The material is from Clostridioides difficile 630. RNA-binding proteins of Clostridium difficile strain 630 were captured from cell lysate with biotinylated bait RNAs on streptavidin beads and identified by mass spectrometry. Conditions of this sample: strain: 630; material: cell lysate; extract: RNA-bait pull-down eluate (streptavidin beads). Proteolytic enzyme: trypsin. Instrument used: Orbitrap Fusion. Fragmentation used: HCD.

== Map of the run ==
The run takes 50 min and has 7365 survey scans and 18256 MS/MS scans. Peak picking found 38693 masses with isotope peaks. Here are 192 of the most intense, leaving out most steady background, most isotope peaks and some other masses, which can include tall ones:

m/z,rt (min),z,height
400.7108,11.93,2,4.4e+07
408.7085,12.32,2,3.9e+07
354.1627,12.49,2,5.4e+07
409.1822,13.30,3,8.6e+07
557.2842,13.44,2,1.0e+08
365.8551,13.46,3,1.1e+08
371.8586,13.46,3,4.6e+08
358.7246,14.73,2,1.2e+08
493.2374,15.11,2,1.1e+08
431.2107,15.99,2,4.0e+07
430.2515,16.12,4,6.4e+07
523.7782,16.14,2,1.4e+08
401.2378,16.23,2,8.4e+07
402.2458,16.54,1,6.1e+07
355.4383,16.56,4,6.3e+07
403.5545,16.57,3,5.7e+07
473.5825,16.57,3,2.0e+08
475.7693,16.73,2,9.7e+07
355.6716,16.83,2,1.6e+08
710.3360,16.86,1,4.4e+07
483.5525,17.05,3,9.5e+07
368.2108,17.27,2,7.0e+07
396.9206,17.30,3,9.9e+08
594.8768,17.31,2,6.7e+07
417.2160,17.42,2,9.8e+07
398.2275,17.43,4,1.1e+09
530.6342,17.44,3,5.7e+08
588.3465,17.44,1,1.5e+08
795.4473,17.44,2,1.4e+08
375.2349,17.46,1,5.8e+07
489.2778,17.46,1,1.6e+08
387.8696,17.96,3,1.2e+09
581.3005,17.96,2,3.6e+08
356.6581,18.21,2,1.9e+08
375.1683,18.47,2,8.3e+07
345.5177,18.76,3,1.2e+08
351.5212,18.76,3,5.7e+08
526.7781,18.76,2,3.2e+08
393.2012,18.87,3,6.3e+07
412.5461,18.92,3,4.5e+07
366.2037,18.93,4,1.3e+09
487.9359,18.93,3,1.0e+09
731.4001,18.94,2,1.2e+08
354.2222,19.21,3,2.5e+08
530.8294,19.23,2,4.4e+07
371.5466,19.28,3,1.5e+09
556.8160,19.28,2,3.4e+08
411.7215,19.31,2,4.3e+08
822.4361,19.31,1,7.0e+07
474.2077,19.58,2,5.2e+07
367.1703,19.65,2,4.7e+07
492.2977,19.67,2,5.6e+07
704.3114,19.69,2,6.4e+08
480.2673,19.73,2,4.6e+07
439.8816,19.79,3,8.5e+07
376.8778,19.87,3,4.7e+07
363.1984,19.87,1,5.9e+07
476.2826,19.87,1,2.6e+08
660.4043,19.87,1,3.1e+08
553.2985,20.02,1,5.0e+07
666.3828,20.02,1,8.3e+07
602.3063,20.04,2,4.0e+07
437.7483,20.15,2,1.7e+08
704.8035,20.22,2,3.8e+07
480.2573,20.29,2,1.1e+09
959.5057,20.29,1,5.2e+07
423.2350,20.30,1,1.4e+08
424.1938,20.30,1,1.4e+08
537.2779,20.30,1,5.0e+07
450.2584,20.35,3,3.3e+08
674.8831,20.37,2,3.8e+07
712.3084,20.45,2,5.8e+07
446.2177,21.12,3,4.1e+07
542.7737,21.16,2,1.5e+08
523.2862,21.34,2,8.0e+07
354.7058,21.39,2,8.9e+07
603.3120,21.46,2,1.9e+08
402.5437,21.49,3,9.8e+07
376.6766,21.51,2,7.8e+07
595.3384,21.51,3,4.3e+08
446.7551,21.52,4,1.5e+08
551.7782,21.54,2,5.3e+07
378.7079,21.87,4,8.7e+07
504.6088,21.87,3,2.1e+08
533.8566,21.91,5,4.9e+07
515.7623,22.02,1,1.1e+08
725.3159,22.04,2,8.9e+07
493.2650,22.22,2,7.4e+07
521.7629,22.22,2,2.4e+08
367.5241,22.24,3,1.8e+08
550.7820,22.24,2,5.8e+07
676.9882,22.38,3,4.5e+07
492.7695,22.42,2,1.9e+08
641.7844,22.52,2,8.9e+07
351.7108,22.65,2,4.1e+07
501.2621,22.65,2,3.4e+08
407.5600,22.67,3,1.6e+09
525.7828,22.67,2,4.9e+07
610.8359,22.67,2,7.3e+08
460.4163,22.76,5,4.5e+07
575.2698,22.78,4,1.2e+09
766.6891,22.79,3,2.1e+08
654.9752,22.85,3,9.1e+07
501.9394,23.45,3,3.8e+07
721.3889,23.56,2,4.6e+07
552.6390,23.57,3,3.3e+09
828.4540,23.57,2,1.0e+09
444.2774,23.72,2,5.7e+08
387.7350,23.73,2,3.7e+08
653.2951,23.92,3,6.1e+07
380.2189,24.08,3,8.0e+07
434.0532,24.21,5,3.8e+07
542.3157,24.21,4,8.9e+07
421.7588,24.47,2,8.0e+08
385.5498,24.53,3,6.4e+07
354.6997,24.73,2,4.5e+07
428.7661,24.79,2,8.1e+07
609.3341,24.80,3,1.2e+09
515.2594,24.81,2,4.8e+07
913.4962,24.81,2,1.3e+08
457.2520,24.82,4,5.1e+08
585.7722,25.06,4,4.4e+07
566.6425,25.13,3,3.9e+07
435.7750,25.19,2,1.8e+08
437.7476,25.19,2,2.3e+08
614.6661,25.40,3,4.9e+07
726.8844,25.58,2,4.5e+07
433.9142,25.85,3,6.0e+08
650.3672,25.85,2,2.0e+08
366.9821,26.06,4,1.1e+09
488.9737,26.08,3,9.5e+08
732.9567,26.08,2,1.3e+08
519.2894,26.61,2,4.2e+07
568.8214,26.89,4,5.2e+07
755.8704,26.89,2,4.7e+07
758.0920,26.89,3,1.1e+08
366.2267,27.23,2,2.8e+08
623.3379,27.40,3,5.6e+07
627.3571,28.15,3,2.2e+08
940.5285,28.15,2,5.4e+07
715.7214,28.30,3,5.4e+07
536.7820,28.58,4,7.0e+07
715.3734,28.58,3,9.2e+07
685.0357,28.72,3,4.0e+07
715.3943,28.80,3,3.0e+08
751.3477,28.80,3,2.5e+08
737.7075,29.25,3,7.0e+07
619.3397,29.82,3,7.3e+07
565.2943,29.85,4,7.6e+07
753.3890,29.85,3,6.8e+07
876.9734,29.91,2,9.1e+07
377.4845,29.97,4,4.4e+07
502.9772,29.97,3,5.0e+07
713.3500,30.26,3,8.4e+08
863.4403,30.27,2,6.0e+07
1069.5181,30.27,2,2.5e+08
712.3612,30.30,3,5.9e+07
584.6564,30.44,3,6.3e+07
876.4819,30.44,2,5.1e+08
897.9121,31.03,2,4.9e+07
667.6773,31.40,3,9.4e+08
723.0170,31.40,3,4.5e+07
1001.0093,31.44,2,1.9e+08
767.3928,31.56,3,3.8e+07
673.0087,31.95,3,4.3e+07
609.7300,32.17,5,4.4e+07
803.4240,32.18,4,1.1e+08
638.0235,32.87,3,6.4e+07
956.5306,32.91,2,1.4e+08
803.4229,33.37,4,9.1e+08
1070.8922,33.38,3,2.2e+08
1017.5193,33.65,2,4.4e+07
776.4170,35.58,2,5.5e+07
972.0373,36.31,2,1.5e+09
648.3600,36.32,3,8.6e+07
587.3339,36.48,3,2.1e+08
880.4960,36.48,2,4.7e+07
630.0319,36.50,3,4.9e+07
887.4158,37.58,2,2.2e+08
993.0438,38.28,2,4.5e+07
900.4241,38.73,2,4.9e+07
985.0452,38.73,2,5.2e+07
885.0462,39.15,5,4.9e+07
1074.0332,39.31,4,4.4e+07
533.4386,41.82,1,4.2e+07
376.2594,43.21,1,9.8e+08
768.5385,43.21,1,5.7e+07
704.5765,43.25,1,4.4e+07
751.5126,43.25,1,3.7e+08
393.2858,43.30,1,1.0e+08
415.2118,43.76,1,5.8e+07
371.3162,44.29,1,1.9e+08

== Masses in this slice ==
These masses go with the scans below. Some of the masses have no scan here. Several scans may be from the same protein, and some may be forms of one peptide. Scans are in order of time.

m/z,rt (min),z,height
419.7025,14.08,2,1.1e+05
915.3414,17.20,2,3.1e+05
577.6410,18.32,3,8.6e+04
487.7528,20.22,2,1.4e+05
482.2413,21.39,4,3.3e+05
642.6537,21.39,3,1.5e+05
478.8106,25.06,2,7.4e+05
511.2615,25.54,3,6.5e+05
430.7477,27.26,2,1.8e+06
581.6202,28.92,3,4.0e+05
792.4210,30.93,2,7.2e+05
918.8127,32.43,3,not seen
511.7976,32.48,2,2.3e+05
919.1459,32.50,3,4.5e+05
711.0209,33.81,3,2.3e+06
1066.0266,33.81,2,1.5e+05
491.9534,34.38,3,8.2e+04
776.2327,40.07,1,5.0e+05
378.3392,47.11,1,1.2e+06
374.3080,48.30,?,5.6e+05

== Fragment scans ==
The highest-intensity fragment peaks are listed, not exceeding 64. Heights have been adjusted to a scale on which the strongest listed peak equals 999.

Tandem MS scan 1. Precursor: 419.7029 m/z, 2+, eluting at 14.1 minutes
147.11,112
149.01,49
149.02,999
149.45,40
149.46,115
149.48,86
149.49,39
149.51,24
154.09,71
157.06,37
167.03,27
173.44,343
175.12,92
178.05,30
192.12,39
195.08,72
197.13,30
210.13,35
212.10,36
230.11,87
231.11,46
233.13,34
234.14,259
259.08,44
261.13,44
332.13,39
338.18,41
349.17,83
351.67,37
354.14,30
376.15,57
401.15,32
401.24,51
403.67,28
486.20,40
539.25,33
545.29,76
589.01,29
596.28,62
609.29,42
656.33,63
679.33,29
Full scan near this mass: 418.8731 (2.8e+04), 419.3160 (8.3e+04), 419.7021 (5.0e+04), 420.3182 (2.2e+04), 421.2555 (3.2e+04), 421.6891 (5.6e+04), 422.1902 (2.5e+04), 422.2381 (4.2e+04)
Fragment ions: y1 147.11; b2-H2O 212.10; b2 230.11; y2 234.14; y3 349.17; y5-CH4SO 545.29; y5 609.29
Interpretation: TQM(ox)IDSK (confidence 0.95)
Source protein: Nicotinate phosphoribosyltransferase (CD630_35430, Q181E1)

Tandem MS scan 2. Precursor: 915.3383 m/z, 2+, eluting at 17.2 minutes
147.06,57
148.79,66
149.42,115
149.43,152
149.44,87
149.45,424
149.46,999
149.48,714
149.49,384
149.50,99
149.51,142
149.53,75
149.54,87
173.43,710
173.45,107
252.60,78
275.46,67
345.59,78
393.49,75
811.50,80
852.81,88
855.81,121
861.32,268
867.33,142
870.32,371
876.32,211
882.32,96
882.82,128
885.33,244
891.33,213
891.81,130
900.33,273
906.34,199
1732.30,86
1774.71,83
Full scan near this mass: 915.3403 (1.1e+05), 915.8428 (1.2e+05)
Fragment ions: -
Interpretation: no peptide assigned

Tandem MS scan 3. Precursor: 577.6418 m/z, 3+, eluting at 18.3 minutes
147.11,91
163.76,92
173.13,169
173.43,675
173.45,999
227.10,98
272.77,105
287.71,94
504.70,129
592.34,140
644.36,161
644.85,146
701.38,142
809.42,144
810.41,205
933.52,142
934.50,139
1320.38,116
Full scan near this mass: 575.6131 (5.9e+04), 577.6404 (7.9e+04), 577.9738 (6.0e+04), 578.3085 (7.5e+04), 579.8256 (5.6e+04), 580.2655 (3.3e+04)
Fragment ions: y1 147.11; a2 173.13; y5 592.34; y11++ 644.36; y12++ 701.38; y14++ 809.42; y8 933.52
Interpretation: ISENPEKINNPGYKK (confidence 0.90)
Source protein: Nicotinate phosphoribosyltransferase (CD630_35430, Q181E1)

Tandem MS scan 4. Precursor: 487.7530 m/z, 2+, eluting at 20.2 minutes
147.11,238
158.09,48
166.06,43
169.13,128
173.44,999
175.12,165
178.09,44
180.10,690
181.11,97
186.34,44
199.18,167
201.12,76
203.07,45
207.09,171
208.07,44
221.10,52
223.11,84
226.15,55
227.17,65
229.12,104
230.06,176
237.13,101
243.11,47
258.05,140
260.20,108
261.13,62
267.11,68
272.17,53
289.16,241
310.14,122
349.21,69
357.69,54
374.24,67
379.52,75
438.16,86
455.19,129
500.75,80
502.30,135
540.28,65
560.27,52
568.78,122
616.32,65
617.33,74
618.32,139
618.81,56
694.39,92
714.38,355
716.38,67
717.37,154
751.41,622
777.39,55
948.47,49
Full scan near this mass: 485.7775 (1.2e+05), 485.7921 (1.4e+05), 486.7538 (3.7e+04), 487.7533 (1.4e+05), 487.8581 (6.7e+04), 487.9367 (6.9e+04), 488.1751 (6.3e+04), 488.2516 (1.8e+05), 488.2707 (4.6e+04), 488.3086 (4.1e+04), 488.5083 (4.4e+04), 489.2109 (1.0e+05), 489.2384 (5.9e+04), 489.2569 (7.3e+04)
Fragment ions: y1 147.11; y2 260.20; b2 261.13; y7++ 357.69; y3 374.24; b4-H2O 455.19; y5 502.30; y6 617.33; y7 714.38
Interpretation: LM(ox)PDAGNIK (confidence 0.99)
Source protein: ABC-type transport system, ATP-binding protein (CD630_07850, Q189Y0)

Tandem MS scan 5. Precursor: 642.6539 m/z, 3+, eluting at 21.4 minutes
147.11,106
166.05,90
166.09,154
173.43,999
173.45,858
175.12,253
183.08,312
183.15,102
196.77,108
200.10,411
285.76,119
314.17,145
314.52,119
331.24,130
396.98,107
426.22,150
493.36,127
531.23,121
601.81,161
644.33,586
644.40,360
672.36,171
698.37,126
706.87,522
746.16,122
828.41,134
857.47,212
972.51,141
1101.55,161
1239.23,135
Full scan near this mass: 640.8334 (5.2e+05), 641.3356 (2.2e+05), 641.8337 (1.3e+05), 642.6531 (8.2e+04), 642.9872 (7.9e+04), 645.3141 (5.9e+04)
Fragment ions: y1 175.12; b2-NH3 183.08; b2 200.10; y3 426.22; y10++ 601.81; y5 672.36; y12-NH3++ 698.37; y12++ 706.87; y14++ 828.41; y7 857.47; y8 972.51; y9 1101.55
Interpretation: AQANEPLTEDGKFVNHR (confidence 0.99)
Source protein: DNA-directed RNA polymerase subunit beta (rpoB, Q18CF1)

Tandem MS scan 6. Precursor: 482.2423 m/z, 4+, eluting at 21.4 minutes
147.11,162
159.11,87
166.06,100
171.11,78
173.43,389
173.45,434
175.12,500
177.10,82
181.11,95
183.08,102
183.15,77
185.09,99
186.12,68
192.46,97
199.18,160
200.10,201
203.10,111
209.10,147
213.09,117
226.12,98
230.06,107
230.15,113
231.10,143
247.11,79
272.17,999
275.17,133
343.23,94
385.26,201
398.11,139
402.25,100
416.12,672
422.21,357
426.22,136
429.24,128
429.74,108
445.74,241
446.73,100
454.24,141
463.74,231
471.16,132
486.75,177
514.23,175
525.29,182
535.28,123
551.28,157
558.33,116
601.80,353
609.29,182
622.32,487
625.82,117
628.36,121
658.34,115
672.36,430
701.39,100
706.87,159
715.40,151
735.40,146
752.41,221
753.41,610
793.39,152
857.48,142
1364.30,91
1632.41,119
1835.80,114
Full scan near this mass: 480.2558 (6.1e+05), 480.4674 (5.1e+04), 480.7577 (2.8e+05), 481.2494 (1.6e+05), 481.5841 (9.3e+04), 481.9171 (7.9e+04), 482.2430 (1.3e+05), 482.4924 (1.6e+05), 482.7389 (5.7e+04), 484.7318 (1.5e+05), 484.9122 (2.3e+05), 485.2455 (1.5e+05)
Same neutral mass as scan 5, at another charge and at about the same time. Shared peaks include scan 5's b2, y1, y3, y5, y7, y10++ and y12++.
Fragment ions: y1 175.12; b2-NH3 183.08; b2 200.10; y3 426.22; y7++ 429.24; y8++ 486.75; b5 514.23; y4 525.29; y9++ 551.28; y10++ 601.80; y11++ 658.34; y5 672.36; y12++ 706.87; y7 857.48
Interpretation: AQANEPLTEDGKFVNHR (confidence 0.99)
Source protein: DNA-directed RNA polymerase subunit beta (rpoB, Q18CF1)

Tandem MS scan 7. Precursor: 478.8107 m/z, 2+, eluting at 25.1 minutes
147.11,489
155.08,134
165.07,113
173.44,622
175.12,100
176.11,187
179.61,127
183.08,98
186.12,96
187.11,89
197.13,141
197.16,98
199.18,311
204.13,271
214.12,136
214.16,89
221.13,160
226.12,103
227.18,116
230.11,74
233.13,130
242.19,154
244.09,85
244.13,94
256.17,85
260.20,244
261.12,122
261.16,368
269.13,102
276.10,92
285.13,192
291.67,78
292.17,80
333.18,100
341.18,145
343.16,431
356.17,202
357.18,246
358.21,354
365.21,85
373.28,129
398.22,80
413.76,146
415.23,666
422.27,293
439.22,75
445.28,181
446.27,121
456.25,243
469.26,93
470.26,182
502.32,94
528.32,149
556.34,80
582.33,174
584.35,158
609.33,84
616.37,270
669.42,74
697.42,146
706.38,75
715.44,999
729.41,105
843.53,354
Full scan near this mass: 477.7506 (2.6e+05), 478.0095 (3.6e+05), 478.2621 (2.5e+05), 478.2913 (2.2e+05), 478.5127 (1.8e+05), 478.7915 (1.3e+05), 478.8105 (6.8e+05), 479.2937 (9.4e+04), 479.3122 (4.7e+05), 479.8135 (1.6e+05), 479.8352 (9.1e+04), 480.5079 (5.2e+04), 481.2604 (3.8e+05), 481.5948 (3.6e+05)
Fragment ions: y1 147.11; b2 242.19; y2 260.20; VNE internal 343.16; NEL internal 357.18; y3 373.28; y7-NH3++ 413.76; y7++ 422.27; VNEL internal 456.25; NELL internal 470.26; y4 502.32; y5 616.37; a6 669.42; b6 697.42; y6 715.44; y7 843.53
Interpretation: IKVNELLK (confidence 0.99)
Source protein: Glycine--tRNA ligase beta subunit (glyS, Q182B8)

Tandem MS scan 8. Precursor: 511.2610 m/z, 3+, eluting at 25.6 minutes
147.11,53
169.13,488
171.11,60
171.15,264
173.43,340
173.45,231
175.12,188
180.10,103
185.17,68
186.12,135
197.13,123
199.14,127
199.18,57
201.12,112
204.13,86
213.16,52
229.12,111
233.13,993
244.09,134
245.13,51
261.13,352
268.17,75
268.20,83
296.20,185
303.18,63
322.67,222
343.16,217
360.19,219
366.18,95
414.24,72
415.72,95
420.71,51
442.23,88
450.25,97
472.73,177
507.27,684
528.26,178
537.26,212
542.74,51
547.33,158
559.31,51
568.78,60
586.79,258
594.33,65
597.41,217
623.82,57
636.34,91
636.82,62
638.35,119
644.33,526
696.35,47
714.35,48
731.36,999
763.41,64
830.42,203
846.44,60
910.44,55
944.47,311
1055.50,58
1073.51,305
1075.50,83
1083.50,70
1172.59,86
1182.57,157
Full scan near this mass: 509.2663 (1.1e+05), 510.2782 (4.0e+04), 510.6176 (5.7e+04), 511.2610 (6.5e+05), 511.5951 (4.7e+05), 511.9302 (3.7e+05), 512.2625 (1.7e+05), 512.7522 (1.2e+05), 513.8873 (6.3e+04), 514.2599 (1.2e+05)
Fragment ions: VV-CO internal 171.15; y1 175.12; LV-CO internal 185.17; b2-CH4SO 197.13; VV internal 199.14; VE-CO internal 201.12; LV internal 213.16; VE internal 229.12; a2 233.13; EN internal 244.09; b2 261.13; b3-CH4SO 296.20; y3 303.18; y6++ 322.67; VEN internal 343.16; b3 360.19; y7++ 366.18; y8++ 415.72; y4 450.25; y9++ 472.73; y5 507.27; y10-H2O++ 528.26; y10++ 537.26; y11++ 586.79; b6-CH4SO 638.35; y6 644.33; y7 731.36; y8 830.42; y9 944.47; y10-H2O 1055.50; y10 1073.51; y11 1172.59
Interpretation: M(ox)LVVENVSHGFGAR (confidence 0.99)
Source protein: ABC-type transport system, ATP-binding protein (CD630_07850, Q189Y0)

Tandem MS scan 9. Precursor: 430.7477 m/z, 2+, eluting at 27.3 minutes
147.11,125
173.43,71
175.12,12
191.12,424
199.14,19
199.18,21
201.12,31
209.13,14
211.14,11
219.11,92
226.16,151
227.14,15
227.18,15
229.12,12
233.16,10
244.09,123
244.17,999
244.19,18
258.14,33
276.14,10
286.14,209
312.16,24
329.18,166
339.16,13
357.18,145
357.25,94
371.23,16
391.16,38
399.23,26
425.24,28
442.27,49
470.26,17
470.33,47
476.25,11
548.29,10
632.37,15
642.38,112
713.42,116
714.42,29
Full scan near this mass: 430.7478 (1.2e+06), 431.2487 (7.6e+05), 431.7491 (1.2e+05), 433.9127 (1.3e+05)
Fragment ions: y1 147.11; a2 191.12; IL-CO internal 199.18; DI-CO internal 201.12; LP internal 211.14; b2 219.11; y2-H2O 226.16; y2-NH3 227.14; IL internal 227.18; DI internal 229.12; AGD internal 244.09; y2 244.17; b3 276.14; GDI internal 286.14; AGDI internal 357.18; y3 357.25; b4 391.16; GDIL internal 399.23; y4 470.33; y6 642.38; y7 713.42
Interpretation: FAGDILPK (confidence 0.99)
Source protein: Glycine--tRNA ligase beta subunit (glyS, Q182B8)

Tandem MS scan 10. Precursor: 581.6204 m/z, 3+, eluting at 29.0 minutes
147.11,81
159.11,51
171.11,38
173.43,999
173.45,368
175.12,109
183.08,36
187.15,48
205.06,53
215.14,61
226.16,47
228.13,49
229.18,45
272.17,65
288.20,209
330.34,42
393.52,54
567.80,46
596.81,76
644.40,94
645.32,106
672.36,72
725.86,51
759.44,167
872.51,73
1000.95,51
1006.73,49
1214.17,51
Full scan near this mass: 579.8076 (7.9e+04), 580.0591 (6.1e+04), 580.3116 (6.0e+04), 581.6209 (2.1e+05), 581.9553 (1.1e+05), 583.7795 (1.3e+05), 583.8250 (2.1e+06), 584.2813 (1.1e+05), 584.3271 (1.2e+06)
Fragment ions: y1 175.12; b2 205.06; y2 288.20; y5 644.40; y6 759.44; y7 872.51
Interpretation: M(ox)GIEM(ox)NYIDKLDLR (confidence 0.90)
Source protein: Protein-arginine kinase (mcsB, Q18CB0)

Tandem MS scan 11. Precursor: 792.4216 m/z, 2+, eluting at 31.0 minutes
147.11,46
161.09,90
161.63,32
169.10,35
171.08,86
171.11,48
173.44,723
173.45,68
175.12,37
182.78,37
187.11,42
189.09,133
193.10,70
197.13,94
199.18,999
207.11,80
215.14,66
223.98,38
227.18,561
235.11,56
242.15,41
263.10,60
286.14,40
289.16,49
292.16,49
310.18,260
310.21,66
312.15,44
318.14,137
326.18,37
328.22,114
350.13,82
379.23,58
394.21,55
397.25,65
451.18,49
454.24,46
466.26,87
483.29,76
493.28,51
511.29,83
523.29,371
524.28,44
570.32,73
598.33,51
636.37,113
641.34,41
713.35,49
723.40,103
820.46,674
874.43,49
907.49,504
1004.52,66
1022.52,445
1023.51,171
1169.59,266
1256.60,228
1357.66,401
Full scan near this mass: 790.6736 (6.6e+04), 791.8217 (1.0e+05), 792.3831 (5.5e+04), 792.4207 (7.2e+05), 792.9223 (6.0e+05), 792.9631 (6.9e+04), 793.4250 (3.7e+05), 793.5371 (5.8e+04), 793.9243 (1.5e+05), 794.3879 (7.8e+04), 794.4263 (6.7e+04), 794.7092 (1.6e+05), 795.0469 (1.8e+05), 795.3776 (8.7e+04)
Fragment ions: y1 147.11; TS-CO internal 161.09; TS-H2O internal 171.08; LG internal 171.11; TS internal 189.09; IT-H2O internal 197.13; a2 199.18; SF-CO internal 207.11; IT internal 215.14; b2 227.18; SF internal 235.11; FD internal 263.10; y2 310.18; b3-H2O 310.21; b3 328.22; SFD internal 350.13; b4-H2O 397.25; TSFD internal 451.18; y9++ 454.24; y4 466.26; PSLGGV internal 511.29; y5 523.29; y6 636.37; y7 723.40; y8 820.46; y9 907.49; y10-H2O 1004.52; y10 1022.52; y11 1169.59; y12 1256.60; y13 1357.66
Interpretation: LITSFDSPSLGGVYK (confidence 0.99)
Source protein: Nicotinate phosphoribosyltransferase (CD630_35430, Q181E1)

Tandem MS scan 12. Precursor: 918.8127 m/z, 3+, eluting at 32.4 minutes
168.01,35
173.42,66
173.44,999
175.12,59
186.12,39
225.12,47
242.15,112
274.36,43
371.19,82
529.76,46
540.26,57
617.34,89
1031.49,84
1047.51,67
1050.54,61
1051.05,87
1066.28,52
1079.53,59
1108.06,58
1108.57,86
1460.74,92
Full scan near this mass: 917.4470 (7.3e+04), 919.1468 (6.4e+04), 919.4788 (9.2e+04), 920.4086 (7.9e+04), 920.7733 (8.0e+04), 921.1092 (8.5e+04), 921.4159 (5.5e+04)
Fragment ions: y1 175.12; b2-NH3 225.12; b2 242.15; b3 371.19; y6 617.34; y10 1047.51; y21++ 1050.54; y21++ isotope 1051.05; y14 1460.74
Interpretation: IQEVANGLGLGEIGLDKDVTDLSGGQR (confidence 0.90)
Source protein: ABC-type transport system, ATP-binding protein (CD630_07850, Q189Y0)

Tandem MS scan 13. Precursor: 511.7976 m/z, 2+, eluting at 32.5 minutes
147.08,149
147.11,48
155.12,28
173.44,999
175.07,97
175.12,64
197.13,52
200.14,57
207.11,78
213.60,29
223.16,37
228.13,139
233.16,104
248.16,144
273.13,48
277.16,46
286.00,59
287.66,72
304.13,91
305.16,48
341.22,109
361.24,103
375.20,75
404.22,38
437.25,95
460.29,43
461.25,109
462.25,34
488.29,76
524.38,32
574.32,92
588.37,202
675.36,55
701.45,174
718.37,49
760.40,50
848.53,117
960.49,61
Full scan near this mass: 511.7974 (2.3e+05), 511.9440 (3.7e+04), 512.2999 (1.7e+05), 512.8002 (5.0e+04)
Fragment ions: a2 147.08; y1 147.11; b2 175.07; y2 248.16; b3-H2O 304.13; LNI internal 341.22; y3 361.24; FLN internal 375.20; FLNI internal 488.29; y5 588.37; y6 701.45; y7 848.53
Interpretation: SSFLNIITK (confidence 0.99)
Source protein: ABC-type transport system, ATP-binding protein (CD630_07850, Q189Y0)

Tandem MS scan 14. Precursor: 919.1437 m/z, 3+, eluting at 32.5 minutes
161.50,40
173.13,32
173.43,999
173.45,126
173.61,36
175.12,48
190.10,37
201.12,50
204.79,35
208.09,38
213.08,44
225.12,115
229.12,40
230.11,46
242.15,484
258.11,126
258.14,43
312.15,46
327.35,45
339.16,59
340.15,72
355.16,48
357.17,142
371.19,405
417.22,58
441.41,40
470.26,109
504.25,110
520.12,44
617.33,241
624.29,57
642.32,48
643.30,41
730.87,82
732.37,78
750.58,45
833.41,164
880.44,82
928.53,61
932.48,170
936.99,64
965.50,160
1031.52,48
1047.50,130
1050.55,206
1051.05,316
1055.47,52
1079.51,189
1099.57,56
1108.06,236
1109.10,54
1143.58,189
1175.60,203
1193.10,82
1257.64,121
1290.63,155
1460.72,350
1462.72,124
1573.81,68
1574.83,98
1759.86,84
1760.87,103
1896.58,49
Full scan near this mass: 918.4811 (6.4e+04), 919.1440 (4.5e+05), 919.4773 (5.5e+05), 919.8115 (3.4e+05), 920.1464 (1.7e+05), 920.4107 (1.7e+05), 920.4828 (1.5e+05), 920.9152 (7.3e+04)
Against scan 12, the neutral mass is about 0.99 Da heavier. Recurring here: that scan's b2, b3, y1, y6, y10, y14 and y21++.
Fragment ions: y1 175.12; VT internal 201.12; b2-NH3 225.12; EV internal 229.12; b2 242.15; QE internal 258.11; LSG internal 258.14; QEV internal 357.17; b3 371.19; y4 417.22; b4 470.26; y5 504.25; y6 617.33; y14++ 730.87; y7 732.37; y8 833.41; y17++ 880.44; y9 932.48; y18++ 936.99; y19++ 965.50; y10 1047.50; y21++ 1050.55; y21++ isotope 1051.05; y22++ 1108.06; y23++ 1143.58; y11 1175.60; y25++ 1257.64; y12 1290.63; y14 1460.72; y15 1573.81; y15 isotope 1574.83; y17 1759.86; y17 isotope 1760.87
Interpretation: IQEVAN(deam)GLGLGEIGLDKDVTDLSGGQR (confidence 0.95)
Source protein: ABC-type transport system, ATP-binding protein (CD630_07850, Q189Y0)

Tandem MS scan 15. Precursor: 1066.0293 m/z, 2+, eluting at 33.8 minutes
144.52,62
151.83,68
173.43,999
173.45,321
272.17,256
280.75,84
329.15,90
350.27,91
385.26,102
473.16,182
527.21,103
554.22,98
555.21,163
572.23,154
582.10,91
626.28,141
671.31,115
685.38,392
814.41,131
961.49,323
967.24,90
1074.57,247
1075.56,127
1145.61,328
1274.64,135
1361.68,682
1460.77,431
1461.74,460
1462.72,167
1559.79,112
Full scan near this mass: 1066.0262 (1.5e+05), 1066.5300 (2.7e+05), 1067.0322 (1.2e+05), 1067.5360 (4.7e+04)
Fragment ions: y2 272.17; NDV internal 329.15; y3 385.26; b6-H2O 554.22; b6-NH3 555.21; b6 572.23; b7 671.31; y5 685.38; y6 814.41; y7 961.49; y8 1074.57; y9 1145.61; y10 1274.64; y11 1361.68; y12 1460.77; y13 1559.79
Interpretation: VGGENDVVSEAIFEHYLPR (confidence 0.99)
Source protein: Glycine--tRNA ligase beta subunit (glyS, Q182B8)

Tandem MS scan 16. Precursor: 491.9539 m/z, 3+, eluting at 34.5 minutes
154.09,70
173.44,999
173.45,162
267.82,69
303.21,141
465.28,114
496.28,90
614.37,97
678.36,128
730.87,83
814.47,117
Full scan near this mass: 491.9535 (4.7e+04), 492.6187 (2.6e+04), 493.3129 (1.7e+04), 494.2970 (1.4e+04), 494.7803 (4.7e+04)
Fragment ions: y2 303.21; b5-H2O 465.28; y8++ 496.28; y5 678.36; y7-CH4SO 814.47
Interpretation: QALGILSILM(ox)DRK (confidence 0.90)
Source protein: Glycine--tRNA ligase beta subunit (glyS, Q182B8)

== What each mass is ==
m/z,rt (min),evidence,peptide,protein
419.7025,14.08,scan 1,TQM(ox)IDSK,Nicotinate phosphoribosyltransferase (Q181E1)
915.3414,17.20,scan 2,unknown,-
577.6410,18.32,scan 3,ISENPEKINNPGYKK,Nicotinate phosphoribosyltransferase (Q181E1)
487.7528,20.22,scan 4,LM(ox)PDAGNIK,"ABC-type transport system, ATP-binding protein (Q189Y0)"
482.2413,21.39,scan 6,AQANEPLTEDGKFVNHR,rpoB
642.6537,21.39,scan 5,AQANEPLTEDGKFVNHR,rpoB
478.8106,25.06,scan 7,IKVNELLK,glyS
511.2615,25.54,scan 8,M(ox)LVVENVSHGFGAR,"ABC-type transport system, ATP-binding protein (Q189Y0)"
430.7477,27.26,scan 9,FAGDILPK,glyS
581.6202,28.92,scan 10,M(ox)GIEM(ox)NYIDKLDLR,mcsB
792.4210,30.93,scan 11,LITSFDSPSLGGVYK,Nicotinate phosphoribosyltransferase (Q181E1)
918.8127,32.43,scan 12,IQEVANGLGLGEIGLDKDVTDLSGGQR,"ABC-type transport system, ATP-binding protein (Q189Y0)"
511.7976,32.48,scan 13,SSFLNIITK,"ABC-type transport system, ATP-binding protein (Q189Y0)"
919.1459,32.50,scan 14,IQEVAN(deam)GLGLGEIGLDKDVTDLSGGQR,"ABC-type transport system, ATP-binding protein (Q189Y0)"
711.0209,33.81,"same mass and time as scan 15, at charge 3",VGGENDVVSEAIFEHYLPR,glyS
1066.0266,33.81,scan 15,VGGENDVVSEAIFEHYLPR,glyS
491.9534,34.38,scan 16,QALGILSILM(ox)DRK,glyS
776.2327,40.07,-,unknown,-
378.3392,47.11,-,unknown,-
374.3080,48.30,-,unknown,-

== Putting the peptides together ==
- Scans 1, 3 and 11: 3 peptides of Nicotinate phosphoribosyltransferase (CD630_35430, Q181E1). These scans cover residues 315-329, 345-359 and 467-473 of its 476 residues.
- Scans 4, 8, 12, 13 and 14: 4 peptides of ABC-type transport system, ATP-binding protein (CD630_07850, Q189Y0). These scans cover residues 1-14, 41-49, 51-59 and 140-166 of its 516 residues.
- Scans 7, 9, 15 and 16: 4 peptides of Glycine--tRNA ligase beta subunit (glyS, Q182B8). These scans cover residues 418-444, 482-494 and 620-627 of its 688 residues.